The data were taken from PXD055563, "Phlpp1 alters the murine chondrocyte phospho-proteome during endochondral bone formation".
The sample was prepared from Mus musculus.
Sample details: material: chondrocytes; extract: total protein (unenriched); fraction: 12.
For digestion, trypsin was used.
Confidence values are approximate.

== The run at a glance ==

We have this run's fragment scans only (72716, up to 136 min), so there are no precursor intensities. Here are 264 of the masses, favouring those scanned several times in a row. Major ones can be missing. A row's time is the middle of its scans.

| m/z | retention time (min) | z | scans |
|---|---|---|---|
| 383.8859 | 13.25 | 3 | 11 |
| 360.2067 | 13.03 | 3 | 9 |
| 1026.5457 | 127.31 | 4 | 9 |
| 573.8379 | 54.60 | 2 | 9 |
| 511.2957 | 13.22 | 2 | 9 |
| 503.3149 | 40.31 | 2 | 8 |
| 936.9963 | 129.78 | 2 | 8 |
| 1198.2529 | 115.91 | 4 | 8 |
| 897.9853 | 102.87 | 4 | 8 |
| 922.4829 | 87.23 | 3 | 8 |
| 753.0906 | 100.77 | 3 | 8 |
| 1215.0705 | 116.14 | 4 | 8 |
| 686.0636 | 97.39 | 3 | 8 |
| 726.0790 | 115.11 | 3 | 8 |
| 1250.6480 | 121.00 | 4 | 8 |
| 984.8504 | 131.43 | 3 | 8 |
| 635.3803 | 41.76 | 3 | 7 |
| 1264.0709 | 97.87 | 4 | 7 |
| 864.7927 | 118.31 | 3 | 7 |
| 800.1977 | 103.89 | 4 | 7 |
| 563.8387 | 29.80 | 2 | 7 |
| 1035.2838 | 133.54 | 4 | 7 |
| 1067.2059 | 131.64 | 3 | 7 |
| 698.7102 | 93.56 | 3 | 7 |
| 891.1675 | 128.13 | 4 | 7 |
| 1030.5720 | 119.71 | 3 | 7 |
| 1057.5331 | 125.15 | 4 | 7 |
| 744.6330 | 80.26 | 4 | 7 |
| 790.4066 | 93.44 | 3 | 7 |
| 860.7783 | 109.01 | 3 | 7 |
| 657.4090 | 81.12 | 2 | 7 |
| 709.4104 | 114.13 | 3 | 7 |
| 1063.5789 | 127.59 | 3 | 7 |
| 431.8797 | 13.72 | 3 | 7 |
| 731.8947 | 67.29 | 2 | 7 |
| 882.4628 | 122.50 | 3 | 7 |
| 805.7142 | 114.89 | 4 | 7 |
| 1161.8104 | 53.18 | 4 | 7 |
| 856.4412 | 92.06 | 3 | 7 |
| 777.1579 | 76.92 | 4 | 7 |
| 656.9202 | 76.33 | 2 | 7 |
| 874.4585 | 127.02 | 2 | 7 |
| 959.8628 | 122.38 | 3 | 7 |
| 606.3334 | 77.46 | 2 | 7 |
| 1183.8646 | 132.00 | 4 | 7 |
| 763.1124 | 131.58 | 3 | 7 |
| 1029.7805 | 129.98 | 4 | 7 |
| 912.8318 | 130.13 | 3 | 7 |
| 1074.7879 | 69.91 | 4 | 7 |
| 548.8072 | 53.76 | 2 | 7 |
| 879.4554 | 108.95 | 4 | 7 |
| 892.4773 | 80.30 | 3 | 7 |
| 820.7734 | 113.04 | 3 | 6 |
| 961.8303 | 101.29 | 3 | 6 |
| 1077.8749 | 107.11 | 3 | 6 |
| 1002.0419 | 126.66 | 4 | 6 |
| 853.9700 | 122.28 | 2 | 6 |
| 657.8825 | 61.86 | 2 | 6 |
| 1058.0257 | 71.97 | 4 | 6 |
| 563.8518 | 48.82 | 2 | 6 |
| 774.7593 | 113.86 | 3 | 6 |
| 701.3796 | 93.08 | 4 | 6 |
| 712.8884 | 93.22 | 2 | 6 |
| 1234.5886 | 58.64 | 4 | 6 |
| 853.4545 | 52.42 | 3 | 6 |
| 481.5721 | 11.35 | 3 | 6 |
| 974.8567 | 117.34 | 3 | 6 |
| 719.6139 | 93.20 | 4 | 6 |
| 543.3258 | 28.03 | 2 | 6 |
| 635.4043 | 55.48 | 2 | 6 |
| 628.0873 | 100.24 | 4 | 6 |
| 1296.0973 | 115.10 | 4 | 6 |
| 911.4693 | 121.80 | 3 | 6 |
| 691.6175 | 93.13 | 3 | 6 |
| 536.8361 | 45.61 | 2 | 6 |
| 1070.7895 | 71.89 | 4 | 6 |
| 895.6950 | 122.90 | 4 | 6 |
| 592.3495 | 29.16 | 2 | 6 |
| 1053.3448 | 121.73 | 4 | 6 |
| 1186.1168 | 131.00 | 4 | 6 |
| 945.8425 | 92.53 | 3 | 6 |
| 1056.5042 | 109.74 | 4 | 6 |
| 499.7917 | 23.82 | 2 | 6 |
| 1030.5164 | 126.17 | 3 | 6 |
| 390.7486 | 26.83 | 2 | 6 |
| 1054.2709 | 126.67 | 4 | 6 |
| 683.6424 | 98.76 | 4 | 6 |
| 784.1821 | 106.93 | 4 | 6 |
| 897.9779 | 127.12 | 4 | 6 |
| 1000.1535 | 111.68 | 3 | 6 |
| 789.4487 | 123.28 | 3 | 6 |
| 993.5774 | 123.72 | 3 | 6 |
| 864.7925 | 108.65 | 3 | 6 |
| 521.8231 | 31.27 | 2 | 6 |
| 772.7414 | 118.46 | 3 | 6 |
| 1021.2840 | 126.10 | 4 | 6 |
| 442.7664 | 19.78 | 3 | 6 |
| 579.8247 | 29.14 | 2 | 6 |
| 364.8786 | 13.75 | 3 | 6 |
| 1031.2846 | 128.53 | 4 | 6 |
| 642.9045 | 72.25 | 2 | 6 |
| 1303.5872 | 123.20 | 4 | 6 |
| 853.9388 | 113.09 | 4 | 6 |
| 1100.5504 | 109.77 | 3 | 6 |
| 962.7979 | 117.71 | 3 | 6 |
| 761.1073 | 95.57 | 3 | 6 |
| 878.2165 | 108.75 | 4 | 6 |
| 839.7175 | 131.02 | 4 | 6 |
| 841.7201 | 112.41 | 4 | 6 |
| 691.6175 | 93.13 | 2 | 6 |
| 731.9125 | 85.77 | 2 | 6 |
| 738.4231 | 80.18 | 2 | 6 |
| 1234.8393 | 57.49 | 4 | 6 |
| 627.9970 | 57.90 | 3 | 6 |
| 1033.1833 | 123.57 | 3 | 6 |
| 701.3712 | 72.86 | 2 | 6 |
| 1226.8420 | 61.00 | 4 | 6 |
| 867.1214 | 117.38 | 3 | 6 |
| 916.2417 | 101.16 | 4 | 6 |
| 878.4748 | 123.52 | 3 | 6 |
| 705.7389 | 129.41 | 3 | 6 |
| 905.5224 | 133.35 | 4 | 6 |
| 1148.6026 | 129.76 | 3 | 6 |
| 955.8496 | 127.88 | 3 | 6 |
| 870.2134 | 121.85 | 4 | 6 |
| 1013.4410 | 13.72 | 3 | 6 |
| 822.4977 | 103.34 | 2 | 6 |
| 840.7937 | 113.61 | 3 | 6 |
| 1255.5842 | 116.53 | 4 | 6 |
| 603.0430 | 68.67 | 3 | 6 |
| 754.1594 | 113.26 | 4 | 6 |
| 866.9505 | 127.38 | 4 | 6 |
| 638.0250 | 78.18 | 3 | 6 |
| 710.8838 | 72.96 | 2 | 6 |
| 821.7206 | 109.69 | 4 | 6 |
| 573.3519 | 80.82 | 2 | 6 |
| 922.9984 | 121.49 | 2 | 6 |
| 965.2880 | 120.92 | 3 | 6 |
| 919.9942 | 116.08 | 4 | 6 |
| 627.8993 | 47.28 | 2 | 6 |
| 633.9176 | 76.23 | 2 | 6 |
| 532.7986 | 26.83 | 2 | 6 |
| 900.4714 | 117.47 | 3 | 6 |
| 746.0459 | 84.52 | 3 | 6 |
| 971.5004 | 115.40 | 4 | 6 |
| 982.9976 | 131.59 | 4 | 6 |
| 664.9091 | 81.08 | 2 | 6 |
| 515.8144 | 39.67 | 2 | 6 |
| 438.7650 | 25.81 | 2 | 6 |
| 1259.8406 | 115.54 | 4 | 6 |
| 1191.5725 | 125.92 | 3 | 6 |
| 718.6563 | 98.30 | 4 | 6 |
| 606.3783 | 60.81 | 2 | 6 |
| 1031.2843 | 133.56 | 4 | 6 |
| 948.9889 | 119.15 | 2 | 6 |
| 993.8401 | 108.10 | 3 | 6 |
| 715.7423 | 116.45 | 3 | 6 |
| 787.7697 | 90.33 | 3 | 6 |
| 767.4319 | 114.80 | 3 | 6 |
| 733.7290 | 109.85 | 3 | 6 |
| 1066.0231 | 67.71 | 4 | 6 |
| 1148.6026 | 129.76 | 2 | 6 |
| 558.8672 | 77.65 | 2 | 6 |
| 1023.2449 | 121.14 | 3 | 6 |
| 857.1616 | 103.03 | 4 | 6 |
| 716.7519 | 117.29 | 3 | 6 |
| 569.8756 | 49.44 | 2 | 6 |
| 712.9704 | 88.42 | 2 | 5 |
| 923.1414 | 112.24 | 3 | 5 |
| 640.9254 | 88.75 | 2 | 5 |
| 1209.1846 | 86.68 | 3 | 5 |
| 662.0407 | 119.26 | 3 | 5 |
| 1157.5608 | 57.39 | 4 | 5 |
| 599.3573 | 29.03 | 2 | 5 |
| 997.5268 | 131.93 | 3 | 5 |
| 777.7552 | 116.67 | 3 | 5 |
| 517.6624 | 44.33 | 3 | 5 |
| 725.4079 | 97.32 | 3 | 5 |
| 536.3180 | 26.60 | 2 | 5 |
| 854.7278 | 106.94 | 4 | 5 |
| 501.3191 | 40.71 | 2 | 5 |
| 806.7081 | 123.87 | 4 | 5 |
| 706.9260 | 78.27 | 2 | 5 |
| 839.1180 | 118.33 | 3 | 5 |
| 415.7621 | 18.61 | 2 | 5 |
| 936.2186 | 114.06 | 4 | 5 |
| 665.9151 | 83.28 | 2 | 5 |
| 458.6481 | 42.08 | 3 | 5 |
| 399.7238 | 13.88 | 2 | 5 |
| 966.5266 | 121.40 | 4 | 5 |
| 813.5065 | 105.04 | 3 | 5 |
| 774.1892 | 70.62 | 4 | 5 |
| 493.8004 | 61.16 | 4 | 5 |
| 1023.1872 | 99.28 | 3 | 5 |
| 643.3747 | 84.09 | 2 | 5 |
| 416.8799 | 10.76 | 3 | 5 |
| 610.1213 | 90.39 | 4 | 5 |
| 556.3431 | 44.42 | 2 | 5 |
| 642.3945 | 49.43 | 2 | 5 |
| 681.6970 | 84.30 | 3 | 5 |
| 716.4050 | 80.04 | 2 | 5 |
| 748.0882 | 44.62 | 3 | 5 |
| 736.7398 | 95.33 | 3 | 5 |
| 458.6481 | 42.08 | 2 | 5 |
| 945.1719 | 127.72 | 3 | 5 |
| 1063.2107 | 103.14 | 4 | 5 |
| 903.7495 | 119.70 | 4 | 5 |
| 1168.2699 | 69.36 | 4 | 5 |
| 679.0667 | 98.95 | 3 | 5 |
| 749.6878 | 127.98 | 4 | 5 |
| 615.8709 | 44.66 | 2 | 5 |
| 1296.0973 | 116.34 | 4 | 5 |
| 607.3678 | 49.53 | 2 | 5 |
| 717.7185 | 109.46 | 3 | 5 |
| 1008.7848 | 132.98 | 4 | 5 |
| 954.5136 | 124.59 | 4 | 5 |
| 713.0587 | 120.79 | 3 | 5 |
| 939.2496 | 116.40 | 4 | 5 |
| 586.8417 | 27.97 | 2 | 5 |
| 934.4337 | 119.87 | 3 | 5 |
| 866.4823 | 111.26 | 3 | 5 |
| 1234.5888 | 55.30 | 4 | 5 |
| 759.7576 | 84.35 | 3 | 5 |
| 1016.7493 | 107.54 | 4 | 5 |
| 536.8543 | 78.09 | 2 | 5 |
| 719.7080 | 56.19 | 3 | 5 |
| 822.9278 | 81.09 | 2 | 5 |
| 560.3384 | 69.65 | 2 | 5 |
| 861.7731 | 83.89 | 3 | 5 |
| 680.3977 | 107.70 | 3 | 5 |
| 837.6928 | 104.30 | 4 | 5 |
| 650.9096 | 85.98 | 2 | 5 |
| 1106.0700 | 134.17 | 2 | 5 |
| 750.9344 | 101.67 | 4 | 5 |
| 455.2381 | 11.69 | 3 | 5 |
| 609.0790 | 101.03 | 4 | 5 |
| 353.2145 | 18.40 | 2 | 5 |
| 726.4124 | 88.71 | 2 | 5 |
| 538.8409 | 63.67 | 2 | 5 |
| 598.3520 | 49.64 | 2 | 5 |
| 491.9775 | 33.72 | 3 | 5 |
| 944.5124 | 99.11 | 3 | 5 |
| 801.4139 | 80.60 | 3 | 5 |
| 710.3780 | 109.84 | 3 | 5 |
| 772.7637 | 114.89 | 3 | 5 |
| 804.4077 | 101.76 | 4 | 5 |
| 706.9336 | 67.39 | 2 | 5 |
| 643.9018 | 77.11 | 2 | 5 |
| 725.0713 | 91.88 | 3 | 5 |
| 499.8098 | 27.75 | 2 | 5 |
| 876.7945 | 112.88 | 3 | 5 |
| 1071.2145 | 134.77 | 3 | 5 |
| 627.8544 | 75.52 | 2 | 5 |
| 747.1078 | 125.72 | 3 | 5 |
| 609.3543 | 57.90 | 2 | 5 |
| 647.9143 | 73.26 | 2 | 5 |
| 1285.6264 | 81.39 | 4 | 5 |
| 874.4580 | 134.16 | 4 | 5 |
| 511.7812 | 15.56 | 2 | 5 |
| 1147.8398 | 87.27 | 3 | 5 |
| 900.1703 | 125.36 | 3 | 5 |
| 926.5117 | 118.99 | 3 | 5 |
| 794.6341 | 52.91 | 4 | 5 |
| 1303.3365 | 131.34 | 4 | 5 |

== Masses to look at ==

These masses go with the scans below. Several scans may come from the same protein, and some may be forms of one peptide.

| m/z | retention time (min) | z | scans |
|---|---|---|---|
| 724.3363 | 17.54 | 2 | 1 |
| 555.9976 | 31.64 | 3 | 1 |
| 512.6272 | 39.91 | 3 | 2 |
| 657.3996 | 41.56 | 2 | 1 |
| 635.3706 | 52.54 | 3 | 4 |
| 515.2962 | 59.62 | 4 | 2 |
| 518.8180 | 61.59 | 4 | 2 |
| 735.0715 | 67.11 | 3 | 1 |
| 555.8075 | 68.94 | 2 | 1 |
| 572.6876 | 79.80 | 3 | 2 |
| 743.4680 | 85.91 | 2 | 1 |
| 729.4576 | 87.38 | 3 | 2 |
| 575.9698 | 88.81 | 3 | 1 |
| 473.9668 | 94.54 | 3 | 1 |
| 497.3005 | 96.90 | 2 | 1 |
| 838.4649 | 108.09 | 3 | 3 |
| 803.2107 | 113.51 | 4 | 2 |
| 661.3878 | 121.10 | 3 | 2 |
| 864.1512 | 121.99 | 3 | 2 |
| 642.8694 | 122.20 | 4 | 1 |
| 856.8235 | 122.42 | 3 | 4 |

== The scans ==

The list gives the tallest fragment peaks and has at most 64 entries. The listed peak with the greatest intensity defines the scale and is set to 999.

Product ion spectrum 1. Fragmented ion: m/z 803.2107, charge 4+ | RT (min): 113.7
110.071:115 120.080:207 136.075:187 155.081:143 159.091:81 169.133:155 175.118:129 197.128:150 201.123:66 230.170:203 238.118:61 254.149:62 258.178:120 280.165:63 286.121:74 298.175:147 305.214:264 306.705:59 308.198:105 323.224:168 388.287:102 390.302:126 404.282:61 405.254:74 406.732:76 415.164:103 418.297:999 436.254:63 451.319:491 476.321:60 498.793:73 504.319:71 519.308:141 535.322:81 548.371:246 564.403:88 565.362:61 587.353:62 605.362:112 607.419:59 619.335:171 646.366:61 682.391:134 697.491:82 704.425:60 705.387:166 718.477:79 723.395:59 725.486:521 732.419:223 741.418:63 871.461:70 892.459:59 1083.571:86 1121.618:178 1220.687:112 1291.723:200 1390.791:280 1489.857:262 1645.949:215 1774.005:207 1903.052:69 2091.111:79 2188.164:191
Peaks accounted for:
internal PG	155.081
internal PV-CO	169.133
internal PV	197.128
internal VT	201.123
internal PVT-H2O	280.165
internal PGM	286.121
internal PVT	298.175
whole tag	305.214
internal PPL	308.198
a1	390.302
internal PGME	415.164
b1	418.297
y1	451.319
internal PPLPV	504.319
internal PPLPVT	605.362
y2	607.419
y10++	646.366
a4	697.491
b4	725.486
y8	1121.618
y9	1220.687
y10	1291.723
y11	1390.791
y12	1489.857
y14	1645.949
y16	1774.005
y17	1903.052
y19	2091.111
y20	2188.164
Putative peptide: (+304.21)-LPPLPVTPGMEGAGVVVAVGEGVGDRK(+304.21) [99%]
From: Synaptic vesicle membrane protein VAT-1 homolog (Vat1, Q62465)

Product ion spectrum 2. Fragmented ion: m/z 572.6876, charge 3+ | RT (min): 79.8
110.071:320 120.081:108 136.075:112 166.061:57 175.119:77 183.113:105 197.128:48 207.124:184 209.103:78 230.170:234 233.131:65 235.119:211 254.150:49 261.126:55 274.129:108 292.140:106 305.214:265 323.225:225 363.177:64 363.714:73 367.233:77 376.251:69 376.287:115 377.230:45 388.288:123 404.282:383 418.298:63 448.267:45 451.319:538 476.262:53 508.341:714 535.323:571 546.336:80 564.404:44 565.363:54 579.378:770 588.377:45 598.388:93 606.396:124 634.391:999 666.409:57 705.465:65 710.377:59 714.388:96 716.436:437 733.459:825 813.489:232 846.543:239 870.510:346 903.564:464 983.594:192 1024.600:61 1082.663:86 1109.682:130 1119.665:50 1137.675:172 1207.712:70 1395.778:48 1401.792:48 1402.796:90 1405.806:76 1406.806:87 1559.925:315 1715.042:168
Peaks accounted for:
H immonium	110.071
internal PH-CO	207.124
internal HA	209.103
internal PH	235.119
internal GPH	292.140
whole tag	305.214
internal GPHA	363.177
internal VLGP	367.233
a1	376.287
b1	404.282
y1	451.319
y2	508.341
b2	535.323
y3	579.378
a3	606.396
b3	634.391
a4	705.465
y4	716.436
b4	733.459
y5	813.489
b5	846.543
y6	870.510
b6	903.564
y7	983.594
y8	1082.663
a8	1109.682
b8-H2O	1119.665
b8	1137.675
Putative peptide: (+304.21)-VMVVLGPHAGK(+304.21) [99%]
From: G-patch domain and KOW motifs-containing protein (Gpkow, Q56A08)

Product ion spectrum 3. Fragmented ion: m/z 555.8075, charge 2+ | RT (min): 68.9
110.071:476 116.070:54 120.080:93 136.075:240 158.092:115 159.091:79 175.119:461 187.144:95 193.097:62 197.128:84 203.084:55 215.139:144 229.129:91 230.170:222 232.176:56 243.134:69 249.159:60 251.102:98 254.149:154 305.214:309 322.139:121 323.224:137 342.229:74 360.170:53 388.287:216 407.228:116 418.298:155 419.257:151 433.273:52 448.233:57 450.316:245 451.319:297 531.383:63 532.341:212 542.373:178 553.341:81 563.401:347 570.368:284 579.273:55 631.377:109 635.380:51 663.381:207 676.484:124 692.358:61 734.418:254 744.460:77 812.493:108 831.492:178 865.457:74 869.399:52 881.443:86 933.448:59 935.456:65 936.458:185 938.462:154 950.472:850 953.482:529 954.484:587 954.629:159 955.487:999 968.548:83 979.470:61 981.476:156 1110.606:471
Peaks accounted for:
y1-NH3	158.092
y1	175.119
y2-NH3	229.129
whole tag	305.214
y3-NH3	360.170
b1	419.257
y4	448.233
b2	532.341
y5	579.273
a3	635.380
b3	663.381
y6	692.358
b4	734.418
b5	865.457
precursor	1110.606
Putative peptide: (+304.21)-NLMAMAR [99%]
From: Synaptic vesicle membrane protein VAT-1 homolog (Vat1, Q62465)

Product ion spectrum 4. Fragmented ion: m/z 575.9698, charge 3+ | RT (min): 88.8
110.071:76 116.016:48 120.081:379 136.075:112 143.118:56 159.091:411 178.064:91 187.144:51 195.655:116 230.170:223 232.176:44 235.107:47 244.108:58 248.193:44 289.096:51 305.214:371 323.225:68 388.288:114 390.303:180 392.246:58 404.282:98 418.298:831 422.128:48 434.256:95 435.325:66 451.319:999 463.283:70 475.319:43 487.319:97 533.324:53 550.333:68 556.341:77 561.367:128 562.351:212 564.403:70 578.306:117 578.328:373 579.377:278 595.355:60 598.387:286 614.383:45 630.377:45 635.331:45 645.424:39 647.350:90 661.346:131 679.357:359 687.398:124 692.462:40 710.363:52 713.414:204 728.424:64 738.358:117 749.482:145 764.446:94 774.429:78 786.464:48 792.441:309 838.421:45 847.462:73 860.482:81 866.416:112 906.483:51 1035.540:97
Peaks accounted for:
F immonium	120.081
internal C(+57.02)Q	289.096
whole tag	305.214
a1	390.303
b1	418.298
y1	451.319
a2	550.333
b2	578.328
y2	598.387
a3	710.363
y3	713.414
b3	738.358
a4	838.421
y4	860.482
b4	866.416
Putative peptide: (+304.21)-IC(+57.02)C(+57.02)QFDFK(+304.21) [99%]
From: Alpha-mannosidase 2 (Man2a1, P27046) (or a close relative)
Probably mixed in: (+304.21)-SADTLWGIQK(+304.21), 3+, precursor 576.34. Ions: b2 463.283, b3 578.306, y2 579.377, b4 679.357, y3 692.462, y4 749.482, b5 792.441, b7 1035.540

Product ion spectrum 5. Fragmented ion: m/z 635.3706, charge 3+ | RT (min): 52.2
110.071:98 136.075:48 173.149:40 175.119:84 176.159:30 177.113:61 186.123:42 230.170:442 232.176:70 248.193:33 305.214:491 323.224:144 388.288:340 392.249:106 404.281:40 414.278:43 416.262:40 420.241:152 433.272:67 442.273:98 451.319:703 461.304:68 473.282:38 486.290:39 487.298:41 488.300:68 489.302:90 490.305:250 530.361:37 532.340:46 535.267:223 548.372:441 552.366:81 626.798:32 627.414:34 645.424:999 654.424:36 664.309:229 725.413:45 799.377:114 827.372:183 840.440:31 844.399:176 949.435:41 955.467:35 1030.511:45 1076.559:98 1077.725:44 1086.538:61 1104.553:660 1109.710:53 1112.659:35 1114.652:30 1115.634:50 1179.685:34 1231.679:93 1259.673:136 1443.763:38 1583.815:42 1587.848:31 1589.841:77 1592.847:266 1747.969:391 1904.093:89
Peaks accounted for:
Y immonium	136.075
whole tag	305.214
a1	392.249
b1	420.241
y1	451.319
y2-H2O	530.361
b2	535.267
y2	548.372
y3-H2O	627.414
y3	645.424
b3	664.309
internal EYK(+304.21)	725.413
a4	799.377
b4	827.372
internal DEYK(+304.21)	840.440
y4	1077.725
a5	1231.679
b5	1259.673
precursor	1904.093
Putative peptide: (+304.21)-DDEYK(+304.21)PPK(+304.21) [99%]
From: Zinc transporter 7 (Slc30a7, Q9JKN1)

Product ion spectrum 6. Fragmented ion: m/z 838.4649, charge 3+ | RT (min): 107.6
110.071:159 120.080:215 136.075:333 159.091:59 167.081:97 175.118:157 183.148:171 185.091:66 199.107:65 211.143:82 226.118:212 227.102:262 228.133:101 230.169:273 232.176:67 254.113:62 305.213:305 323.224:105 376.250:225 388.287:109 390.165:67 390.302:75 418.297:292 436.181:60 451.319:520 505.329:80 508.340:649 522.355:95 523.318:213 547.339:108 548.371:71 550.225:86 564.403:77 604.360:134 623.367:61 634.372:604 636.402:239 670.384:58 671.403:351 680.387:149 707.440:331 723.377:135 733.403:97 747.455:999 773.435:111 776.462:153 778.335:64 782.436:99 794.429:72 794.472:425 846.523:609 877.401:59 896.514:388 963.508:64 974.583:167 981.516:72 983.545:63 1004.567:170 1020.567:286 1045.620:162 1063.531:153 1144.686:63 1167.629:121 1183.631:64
Peaks accounted for:
Y immonium	136.075
internal PS-H2O	167.081
internal PS	185.091
internal PQ	226.118
internal VQ	228.133
whole tag	305.213
a1	390.302
b1	418.297
y1	451.319
b2	505.329
y2	508.340
b3	634.372
y3	671.403
b4	747.455
y4-NH3	782.436
b5	846.523
y5	896.514
b6	974.583
y6	983.545
b7	1045.620
b8	1144.686
y8	1167.629
Putative peptide: (+304.21)-LSELVQAVSDPSSPQYGK(+304.21) [99%]
From: Tripeptidyl-peptidase 1 (Tpp1, O89023)

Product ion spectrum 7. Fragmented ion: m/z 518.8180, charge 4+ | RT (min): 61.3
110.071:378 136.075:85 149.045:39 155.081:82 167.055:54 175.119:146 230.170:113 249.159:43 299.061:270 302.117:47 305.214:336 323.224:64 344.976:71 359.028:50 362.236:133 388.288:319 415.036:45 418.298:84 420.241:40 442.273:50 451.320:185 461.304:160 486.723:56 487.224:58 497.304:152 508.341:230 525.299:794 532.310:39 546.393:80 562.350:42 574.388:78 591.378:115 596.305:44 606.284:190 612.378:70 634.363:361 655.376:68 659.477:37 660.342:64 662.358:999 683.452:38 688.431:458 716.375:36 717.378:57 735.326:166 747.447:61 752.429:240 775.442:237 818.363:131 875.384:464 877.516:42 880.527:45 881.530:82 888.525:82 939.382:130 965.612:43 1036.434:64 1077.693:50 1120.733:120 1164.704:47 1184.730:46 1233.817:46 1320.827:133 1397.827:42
Peaks accounted for:
H immonium	110.071
Y immonium	136.075
internal PM(+15.99)G	302.117
whole tag	305.214
b1	362.236
y1	451.320
a2	497.304
y2	508.341
b2	525.299
internal LK(+304.21)	546.393
y3-CH4SO	591.378
a3	634.363
y3	655.376
internal LLK(+304.21)	659.477
b3	662.358
y4-CH4SO	688.431
a4	747.447
y4	752.429
b4	775.442
b5	888.525
y5-CH4SO	1120.733
y5	1184.730
y6-CH4SO	1233.817
b6	1320.827
Putative peptide: (+304.21)-GYHLLK(+304.21)PM(+15.99)GK(+304.21) [99%]
From: Synaptic vesicle membrane protein VAT-1 homolog (Vat1, Q62465)

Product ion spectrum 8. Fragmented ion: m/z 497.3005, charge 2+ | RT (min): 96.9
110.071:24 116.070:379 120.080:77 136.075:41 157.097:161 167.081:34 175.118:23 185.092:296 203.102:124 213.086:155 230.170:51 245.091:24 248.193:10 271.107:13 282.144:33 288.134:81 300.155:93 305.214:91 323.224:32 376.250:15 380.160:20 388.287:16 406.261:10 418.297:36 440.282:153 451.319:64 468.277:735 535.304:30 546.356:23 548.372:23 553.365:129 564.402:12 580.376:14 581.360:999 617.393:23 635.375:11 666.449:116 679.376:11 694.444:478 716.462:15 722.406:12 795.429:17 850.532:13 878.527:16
Peaks accounted for: -
Putative peptide: unidentified

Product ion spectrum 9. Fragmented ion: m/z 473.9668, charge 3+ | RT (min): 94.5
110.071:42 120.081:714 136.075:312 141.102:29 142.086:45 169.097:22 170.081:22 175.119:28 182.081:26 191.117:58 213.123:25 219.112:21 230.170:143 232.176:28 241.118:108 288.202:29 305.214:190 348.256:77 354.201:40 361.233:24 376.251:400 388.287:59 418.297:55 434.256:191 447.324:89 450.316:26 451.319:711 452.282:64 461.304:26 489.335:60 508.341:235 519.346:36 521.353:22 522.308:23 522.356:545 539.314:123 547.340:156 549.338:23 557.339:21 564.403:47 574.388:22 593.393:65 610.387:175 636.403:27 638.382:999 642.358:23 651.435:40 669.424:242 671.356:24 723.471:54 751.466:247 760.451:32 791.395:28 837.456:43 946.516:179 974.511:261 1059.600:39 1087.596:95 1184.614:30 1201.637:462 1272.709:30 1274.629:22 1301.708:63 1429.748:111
Peaks accounted for:
F immonium	120.081
Y immonium	136.075
internal FA-CO	191.117
internal FA	219.112
whole tag	305.214
a1	348.256
b1	376.251
a2	447.324
y1	451.319
y2	522.356
a3	610.387
b3	638.382
y3	669.424
a4	723.471
b4	751.466
Putative peptide: (+304.21)-AVYIFAK(+304.21) [90%]
From: glutathione transferase (Gm20441, G3UYJ7) (or a close relative)

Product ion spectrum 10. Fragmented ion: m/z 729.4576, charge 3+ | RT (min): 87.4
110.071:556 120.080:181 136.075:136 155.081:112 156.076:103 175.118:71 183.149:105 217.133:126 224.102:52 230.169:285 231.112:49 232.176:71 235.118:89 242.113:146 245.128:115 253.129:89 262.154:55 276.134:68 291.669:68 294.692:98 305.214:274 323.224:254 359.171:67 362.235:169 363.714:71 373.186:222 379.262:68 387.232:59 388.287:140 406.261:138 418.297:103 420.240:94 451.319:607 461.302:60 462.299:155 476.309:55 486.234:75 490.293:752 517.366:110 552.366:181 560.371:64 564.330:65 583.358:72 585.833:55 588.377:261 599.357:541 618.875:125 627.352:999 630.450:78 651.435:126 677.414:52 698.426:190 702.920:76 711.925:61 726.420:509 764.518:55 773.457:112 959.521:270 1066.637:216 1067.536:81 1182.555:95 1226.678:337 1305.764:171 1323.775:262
Peaks accounted for:
whole tag	305.214
b1	420.240
y1	451.319
b3++	476.309
y2	552.366
b5++	583.358
b6++	618.875
y3	651.435
b8-H2O++	702.920
b8++	711.925
y4	764.518
b4	1066.637
b7-H2O	1305.764
b7	1323.775
Putative peptide: (+304.21)-DK(+304.21)VDVASVIVTK(+304.21) [99%]
From: Signal recognition particle subunit SRP54 (Srp54, P14576)
Probably mixed in: (+304.21)-GQHVPGSPFQFTVGPLGEGGAHK(+304.21), 4+, precursor 728.90. Ions: b2 490.293, y2 588.377, b3 627.352, b4 726.420, y5 773.457, y7 959.521, y10 1226.678

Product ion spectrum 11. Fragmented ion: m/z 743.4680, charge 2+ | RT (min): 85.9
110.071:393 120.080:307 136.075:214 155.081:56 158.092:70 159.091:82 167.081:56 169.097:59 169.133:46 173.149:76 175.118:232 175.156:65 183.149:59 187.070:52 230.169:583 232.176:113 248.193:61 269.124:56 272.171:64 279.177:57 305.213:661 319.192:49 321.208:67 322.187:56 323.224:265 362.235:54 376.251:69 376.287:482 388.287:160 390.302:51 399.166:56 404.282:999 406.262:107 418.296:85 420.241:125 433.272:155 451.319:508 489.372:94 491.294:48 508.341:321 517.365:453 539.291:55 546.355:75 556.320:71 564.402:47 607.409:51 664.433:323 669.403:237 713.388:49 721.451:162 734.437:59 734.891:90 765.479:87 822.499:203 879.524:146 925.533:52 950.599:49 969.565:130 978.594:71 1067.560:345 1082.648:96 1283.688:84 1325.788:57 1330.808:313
Peaks accounted for:
F immonium	120.080
whole tag	305.213
a1	376.287
b1	404.282
y1	451.319
a2	489.372
y2	508.341
b2	517.365
y3	607.409
b3	664.433
y5	721.451
b4	765.479
b5	822.499
b6	879.524
a7	950.599
y7	969.565
b7	978.594
y8	1082.648
Putative peptide: (+304.21)-VIFTGGVGK(+304.21) [99%]
From: Choline/ethanolaminephosphotransferase 1 (Cept1, Q8BGS7)

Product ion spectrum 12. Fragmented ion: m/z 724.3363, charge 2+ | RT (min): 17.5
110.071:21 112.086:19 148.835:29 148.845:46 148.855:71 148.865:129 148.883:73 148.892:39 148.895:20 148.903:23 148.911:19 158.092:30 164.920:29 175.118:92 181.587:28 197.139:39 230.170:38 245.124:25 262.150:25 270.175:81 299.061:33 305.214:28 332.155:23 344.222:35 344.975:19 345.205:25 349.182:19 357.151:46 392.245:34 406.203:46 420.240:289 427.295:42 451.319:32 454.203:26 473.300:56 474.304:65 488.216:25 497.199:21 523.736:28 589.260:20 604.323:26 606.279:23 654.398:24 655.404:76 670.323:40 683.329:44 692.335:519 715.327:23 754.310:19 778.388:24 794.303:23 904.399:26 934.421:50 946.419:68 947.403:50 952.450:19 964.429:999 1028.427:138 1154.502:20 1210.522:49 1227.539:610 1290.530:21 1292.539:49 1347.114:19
Peaks accounted for:
R-NH3 immonium	112.086
y1-NH3	158.092
y1	175.118
y2-NH3	245.124
y2	262.150
whole tag	305.214
y3-NH3	332.155
y3	349.182
a1	392.245
b1	420.240
b3	604.323
y6-CH4SO	606.279
precursor-CH4SO++	692.335
precursor-H2O++	715.327
b5	778.388
b7	952.450
y10-CH4SO	964.429
y10	1028.427
Putative peptide: (+304.21)-DPSSSSSM(+15.99)SSR [99%]
From: Roundabout homolog 1 (Robo1, O89026)

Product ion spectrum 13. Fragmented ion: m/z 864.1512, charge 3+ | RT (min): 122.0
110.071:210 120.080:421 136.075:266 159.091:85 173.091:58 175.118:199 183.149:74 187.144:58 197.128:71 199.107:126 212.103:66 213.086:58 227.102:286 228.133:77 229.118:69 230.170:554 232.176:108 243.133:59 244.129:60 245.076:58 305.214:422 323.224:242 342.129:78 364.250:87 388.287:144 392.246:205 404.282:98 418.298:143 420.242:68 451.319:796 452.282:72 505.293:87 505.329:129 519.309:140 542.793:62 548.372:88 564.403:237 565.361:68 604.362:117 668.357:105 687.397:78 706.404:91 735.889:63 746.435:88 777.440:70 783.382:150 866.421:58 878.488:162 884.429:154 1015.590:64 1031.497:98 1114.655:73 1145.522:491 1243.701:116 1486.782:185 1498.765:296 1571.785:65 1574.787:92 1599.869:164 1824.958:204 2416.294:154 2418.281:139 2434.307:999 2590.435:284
Peaks accounted for:
whole tag	305.214
a1	364.250
b1	392.246
y1	451.319
b2	505.329
y2	564.403
b4	706.404
b5	777.440
b6	878.488
y8	1243.701
y10	1486.782
b11	1498.765
y11	1599.869
b14	1824.958
precursor	2590.435
Putative peptide: (+304.21)-SLSNATIINEEVLNAMLK(+304.21) with a sodium ion in place of a proton (+21.982 Da) (unlocalised) [90%]
From: Signal recognition particle subunit SRP54 (Srp54, P14576)

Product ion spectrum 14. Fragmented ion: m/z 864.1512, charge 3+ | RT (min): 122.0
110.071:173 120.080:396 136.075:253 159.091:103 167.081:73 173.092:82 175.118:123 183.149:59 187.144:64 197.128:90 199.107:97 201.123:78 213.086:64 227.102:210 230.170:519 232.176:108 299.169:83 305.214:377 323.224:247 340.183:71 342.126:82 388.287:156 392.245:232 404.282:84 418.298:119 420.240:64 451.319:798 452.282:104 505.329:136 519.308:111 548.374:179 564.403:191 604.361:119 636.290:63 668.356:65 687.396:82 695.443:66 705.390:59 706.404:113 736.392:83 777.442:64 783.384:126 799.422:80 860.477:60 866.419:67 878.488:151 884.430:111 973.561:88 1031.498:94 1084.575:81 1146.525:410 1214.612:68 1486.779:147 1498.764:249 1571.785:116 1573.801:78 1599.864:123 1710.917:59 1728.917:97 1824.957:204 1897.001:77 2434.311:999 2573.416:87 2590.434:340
The same precursor as scan 13 and at about the same time. A modification may sit on another residue here, which would move the fragments between the two sites. Recurring here: scan 13's b5, b6, b11, b14, y1, y2, y10 and y11.
Peaks accounted for:
internal LNA	299.169
whole tag	305.214
b1	392.245
y1	451.319
b2	505.329
y2	564.403
y3	695.443
b4	706.404
b5	777.442
b6-H2O	860.477
b6	878.488
b7-H2O	973.561
y10	1486.779
b11	1498.764
y11	1599.864
b13	1710.917
b14	1824.957
precursor	2590.434
Putative peptide: (+304.21)-SLSNATIINEEVLNAMLK(+304.21) with a sodium ion in place of a proton (+21.982 Da); the site is not settled [90%]
From: Signal recognition particle subunit SRP54 (Srp54, P14576)

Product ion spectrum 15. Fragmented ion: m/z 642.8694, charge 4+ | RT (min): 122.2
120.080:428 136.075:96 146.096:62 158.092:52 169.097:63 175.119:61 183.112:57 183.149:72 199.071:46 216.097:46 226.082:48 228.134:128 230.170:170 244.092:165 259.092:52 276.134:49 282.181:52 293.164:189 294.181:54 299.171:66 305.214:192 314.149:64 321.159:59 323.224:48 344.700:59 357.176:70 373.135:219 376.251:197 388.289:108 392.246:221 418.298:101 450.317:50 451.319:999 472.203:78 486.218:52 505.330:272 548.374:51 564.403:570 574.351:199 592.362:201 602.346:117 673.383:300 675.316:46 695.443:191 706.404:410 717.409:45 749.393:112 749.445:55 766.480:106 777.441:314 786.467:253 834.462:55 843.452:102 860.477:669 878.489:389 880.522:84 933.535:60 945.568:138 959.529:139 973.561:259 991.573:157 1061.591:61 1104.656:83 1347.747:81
Against scan 13, this peptide measures about 21.98 Da lighter. The peaks in common include that scan's b1, b2, b4, b5, b6, y1 and y2.
Peaks accounted for:
internal NE-CO	216.097
internal NE-H2O	226.082
internal IN	228.134
internal NE	244.092
internal EE	259.092
internal LNA	299.171
whole tag	305.214
internal INE	357.176
internal NEE	373.135
b1	392.246
y1	451.319
internal NEEV	472.203
internal INEE	486.218
b2	505.330
y2	564.403
b3-H2O	574.351
b3	592.362
y3	695.443
b4	706.404
a5	749.445
y4	766.480
b5	777.441
b6-H2O	860.477
b6	878.489
y5	880.522
b7-H2O	973.561
b7	991.573
b8	1104.656
b10	1347.747
Putative peptide: (+304.21)-SLSNATIINEEVLNAMLK(+304.21) [99%]
From: Signal recognition particle subunit SRP54 (Srp54, P14576)

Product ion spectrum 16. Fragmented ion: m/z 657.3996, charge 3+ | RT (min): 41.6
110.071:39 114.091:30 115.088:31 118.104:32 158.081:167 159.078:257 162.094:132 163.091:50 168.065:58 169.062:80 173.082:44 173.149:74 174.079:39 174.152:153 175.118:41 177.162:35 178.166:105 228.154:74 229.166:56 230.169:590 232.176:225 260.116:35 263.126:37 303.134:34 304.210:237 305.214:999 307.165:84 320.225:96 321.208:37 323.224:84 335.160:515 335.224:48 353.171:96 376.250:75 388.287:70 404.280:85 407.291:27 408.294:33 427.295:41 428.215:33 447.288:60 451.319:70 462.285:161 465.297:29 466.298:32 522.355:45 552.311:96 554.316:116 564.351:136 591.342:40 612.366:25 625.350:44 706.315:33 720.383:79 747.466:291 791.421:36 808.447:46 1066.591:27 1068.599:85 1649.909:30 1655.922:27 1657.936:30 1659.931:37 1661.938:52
Peaks accounted for:
whole tag	305.214
b1	376.250
b2	447.288
y1	451.319
y2	522.355
b4	591.342
b7++	612.366
b5	720.383
y4	747.466
b6	791.421
Putative peptide: (+304.21)-AASGEAK(+304.21)PQAK(+304.21) [90%]
From: Histone H1.2 (H1-2, P15864)

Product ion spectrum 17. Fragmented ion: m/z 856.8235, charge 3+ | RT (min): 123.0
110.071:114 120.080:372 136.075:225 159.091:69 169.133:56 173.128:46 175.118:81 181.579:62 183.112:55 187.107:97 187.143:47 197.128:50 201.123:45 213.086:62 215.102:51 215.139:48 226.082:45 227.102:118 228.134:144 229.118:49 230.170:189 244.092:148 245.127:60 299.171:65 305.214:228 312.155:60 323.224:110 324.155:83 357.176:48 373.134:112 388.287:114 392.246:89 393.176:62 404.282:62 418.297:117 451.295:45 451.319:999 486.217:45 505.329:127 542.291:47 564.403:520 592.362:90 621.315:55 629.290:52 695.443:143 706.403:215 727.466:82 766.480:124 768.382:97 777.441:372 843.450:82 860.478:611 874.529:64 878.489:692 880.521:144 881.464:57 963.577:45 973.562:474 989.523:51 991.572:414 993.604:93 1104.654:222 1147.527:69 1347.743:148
Same neutral mass as scan 15, in a different charge state. The peaks in common include that scan's b7, b8, b10, y1, y2, y3, y4 and y5.
Peaks accounted for:
internal LS-CO	173.128
internal LS-H2O	183.112
internal TI-CO	187.143
internal TI-H2O	197.128
internal LS	201.123
internal TI	215.139
internal NE-H2O	226.082
internal IN	228.134
internal EV	229.118
internal NE	244.092
internal LNA	299.171
whole tag	305.214
internal INE	357.176
internal NEE	373.134
b1	392.246
y1	451.319
internal INEE	486.217
b2	505.329
y2	564.403
b3	592.362
y3	695.443
b4	706.403
y4	766.480
b5	777.441
b6-H2O	860.478
b6	878.489
y5	880.521
a7	963.577
b7-H2O	973.562
b7	991.572
y6	993.604
b8	1104.654
b10	1347.743
Putative peptide: (+304.21)-SLSNATIINEEVLNAMLK(+304.21) [99%]
From: Signal recognition particle subunit SRP54 (Srp54, P14576)

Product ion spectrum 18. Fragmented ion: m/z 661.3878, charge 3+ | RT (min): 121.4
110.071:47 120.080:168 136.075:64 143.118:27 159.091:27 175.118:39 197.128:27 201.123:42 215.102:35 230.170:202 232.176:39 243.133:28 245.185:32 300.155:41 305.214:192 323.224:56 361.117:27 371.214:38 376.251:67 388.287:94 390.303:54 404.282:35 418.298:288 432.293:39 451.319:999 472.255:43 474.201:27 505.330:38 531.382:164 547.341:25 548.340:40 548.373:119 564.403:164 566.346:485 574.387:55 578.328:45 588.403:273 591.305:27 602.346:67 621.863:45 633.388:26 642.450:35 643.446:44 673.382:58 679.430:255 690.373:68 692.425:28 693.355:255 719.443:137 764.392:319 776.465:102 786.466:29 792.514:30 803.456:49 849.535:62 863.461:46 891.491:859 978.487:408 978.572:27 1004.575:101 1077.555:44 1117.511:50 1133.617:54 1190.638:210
Peaks accounted for:
internal IE	243.133
internal IEG	300.155
whole tag	305.214
internal GMGD	361.117
a1	390.303
b1	418.298
y1	451.319
b2	531.382
y2-H2O	548.340
y2	566.346
b3	588.403
y3	679.430
b4	719.443
b5	776.465
y4	792.514
y5	849.535
b6	891.491
y6	978.572
b7	1004.575
b8	1133.617
b9	1190.638
Putative peptide: (+304.21)-LLGMGDIEGLIDK(+304.21) [99%]
From: Signal recognition particle subunit SRP54 (Srp54, P14576)

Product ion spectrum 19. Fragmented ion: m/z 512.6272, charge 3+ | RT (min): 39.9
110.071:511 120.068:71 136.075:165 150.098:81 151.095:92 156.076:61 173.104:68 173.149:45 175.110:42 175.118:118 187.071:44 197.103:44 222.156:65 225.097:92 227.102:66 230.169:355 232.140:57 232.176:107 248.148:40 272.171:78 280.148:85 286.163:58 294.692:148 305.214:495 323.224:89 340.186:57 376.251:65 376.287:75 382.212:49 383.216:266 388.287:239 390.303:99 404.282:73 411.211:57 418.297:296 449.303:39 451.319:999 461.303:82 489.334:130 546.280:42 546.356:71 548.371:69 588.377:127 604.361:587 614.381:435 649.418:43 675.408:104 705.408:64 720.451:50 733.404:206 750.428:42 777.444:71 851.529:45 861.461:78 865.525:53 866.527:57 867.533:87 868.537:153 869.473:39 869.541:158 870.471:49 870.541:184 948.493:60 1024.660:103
Peaks accounted for:
H immonium	110.071
y2++	294.692
whole tag	305.214
a1	390.303
b1	418.297
y1	451.319
b2	489.334
y2	588.377
b3	604.361
y3	675.408
a4	705.408
b4	733.404
b5	861.461
b6	948.493
Putative peptide: (+304.21)-LADEQSHK(+304.21) [99%]
From: Heparan-alpha-glucosaminide N-acetyltransferase (Hgsnat, Q3UDW8)

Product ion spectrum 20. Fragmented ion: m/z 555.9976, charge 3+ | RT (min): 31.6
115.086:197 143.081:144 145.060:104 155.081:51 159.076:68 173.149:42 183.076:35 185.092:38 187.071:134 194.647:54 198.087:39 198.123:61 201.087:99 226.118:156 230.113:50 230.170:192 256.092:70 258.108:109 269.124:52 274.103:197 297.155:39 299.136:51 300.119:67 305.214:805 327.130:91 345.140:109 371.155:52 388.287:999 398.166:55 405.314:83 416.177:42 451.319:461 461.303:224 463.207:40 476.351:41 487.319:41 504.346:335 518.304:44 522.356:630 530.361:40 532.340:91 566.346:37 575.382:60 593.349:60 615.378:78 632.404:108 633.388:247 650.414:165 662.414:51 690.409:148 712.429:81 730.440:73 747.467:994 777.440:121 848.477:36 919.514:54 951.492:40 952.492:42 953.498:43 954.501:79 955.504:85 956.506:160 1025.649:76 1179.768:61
Against scan 16, the neutral mass is about 304.21 Da lighter. Recurring here: that scan's y1, y2 and y4. Shifted by that mass: that scan's b2 to 143.081, b5 to 416.177.
Peaks accounted for:
a2	115.086
b2	143.081
b3	230.113
internal SGE-H2O	256.092
internal GEA	258.108
b4-H2O	269.124
internal SGE	274.103
internal PQA	297.155
whole tag	305.214
internal ASGE	345.140
b5-H2O	398.166
b5	416.177
y1	451.319
y2-H2O	504.346
y2	522.356
y3-H2O	632.404
y3-NH3	633.388
y3	650.414
internal GEAK(+304.21)	690.409
y4-NH3	730.440
y4	747.467
b7	919.514
y5	1179.768
Putative peptide: AASGEAK(+304.21)PQAK(+304.21) [99%]
From: Histone H1.2 (H1-2, P15864)

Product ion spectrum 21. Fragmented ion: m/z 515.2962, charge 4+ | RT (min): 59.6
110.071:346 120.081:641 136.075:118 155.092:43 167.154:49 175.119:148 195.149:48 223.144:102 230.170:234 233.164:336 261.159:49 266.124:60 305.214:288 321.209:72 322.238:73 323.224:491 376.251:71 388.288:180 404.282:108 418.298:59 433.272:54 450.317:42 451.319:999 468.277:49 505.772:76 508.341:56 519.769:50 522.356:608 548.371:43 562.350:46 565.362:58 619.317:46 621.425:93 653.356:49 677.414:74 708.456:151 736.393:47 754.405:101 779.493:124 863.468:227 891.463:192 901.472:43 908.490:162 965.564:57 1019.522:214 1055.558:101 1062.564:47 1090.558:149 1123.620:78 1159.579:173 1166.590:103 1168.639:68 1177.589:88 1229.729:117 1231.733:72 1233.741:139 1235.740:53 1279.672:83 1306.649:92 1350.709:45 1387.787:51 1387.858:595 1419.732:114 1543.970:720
Peaks accounted for:
H immonium	110.071
F immonium	120.081
whole tag	305.214
b1	418.298
y1	451.319
y2	522.356
b2	565.362
y3	621.425
y4	708.456
y5	779.493
b9	1279.672
b10	1350.709
b11-H2O	1419.732
Putative peptide: (+304.21)-LFGGSFTHQASVAK(+304.21) [99%]
From: Tripeptidyl-peptidase 1 (Tpp1, O89023)

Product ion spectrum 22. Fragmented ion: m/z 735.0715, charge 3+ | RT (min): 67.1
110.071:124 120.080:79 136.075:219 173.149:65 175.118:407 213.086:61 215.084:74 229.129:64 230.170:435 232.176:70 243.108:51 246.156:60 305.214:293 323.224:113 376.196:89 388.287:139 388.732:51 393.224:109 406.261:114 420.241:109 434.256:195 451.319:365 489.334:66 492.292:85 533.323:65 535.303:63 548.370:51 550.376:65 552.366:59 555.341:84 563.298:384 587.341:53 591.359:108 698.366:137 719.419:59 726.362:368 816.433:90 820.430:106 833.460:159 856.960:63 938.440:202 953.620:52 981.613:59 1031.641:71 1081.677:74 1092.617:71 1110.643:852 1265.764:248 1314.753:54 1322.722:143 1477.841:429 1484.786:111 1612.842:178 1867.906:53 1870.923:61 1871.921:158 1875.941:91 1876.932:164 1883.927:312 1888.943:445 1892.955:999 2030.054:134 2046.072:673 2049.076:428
Peaks accounted for:
F immonium	120.080
Y immonium	136.075
y1	175.118
y2-NH3	229.129
y2	246.156
whole tag	305.214
y3-NH3	376.196
y3	393.224
a1	406.261
b1	434.256
y4	492.292
a2	535.303
b2	563.298
y5	591.359
a3	698.366
y6	719.419
b3	726.362
y7-NH3	816.433
y7	833.460
b5	938.440
y8	1265.764
y10	1477.841
b7	1484.786
b8	1612.842
Putative peptide: (+304.21)-EEYPDK(+304.21)NQVVFAR [99%]
From: Endoplasmic reticulum resident protein 44 (Erp44, Q9D1Q6)

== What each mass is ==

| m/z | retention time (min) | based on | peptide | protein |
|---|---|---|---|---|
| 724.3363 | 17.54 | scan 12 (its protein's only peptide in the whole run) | (+304.21)-DPSSSSSM(+15.99)SSR | Robo1 (rests on one peptide) |
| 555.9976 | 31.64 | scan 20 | AASGEAK(+304.21)PQAK(+304.21) | H1-2 |
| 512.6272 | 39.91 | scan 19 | (+304.21)-LADEQSHK(+304.21) | Hgsnat |
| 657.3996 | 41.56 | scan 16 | (+304.21)-AASGEAK(+304.21)PQAK(+304.21) | H1-2 |
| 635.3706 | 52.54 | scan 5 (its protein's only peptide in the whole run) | (+304.21)-DDEYK(+304.21)PPK(+304.21) | Slc30a7 (rests on one peptide) |
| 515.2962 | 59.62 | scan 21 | (+304.21)-LFGGSFTHQASVAK(+304.21) | Tpp1 |
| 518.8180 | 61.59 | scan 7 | (+304.21)-GYHLLK(+304.21)PM(+15.99)GK(+304.21) | Vat1 |
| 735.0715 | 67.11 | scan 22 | (+304.21)-EEYPDK(+304.21)NQVVFAR | Erp44 |
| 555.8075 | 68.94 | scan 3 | (+304.21)-NLMAMAR | Vat1 |
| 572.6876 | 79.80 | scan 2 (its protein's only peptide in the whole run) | (+304.21)-VMVVLGPHAGK(+304.21) | Gpkow (rests on one peptide) |
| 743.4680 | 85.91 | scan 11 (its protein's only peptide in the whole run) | (+304.21)-VIFTGGVGK(+304.21) | Cept1 (rests on one peptide) |
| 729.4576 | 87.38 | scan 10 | (+304.21)-DK(+304.21)VDVASVIVTK(+304.21) | Srp54 |
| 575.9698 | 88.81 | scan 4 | (+304.21)-IC(+57.02)C(+57.02)QFDFK(+304.21) | Man2a1 (or a close relative) |
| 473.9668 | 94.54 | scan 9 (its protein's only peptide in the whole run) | (+304.21)-AVYIFAK(+304.21) | glutathione transferase (G3UYJ7) (or a close relative) (rests on one peptide) |
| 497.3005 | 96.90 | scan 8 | unknown | - |
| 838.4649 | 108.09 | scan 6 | (+304.21)-LSELVQAVSDPSSPQYGK(+304.21) | Tpp1 |
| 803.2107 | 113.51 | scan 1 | (+304.21)-LPPLPVTPGMEGAGVVVAVGEGVGDRK(+304.21) | Vat1 |
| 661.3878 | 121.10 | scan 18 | (+304.21)-LLGMGDIEGLIDK(+304.21) | Srp54 |
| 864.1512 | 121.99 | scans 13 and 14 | (+304.21)-SLSNATIINEEVLNAMLK(+304.21) plus a sodium ion in place of a proton (+21.982 Da), site not determined | Srp54 |
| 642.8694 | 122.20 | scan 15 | (+304.21)-SLSNATIINEEVLNAMLK(+304.21) | Srp54 |
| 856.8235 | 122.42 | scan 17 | (+304.21)-SLSNATIINEEVLNAMLK(+304.21) | Srp54 |

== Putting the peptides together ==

- Scans 1, 3 and 7: 3 peptides of Synaptic vesicle membrane protein VAT-1 homolog (Vat1, Q62465). These scans cover residues 116-142, 285-294 and 310-316 of its 406 residues.
- Scans 6 and 21: 2 peptides of Tripeptidyl-peptidase 1 (Tpp1, O89023). These scans cover residues 61-78 and 245-258 of its 562 residues.
- Scans 10, 13, 14, 15, 17 and 18: 3 peptides of Signal recognition particle subunit SRP54 (Srp54, P14576). These scans cover residues 16-33, 238-249 and 294-306 of its 504 residues.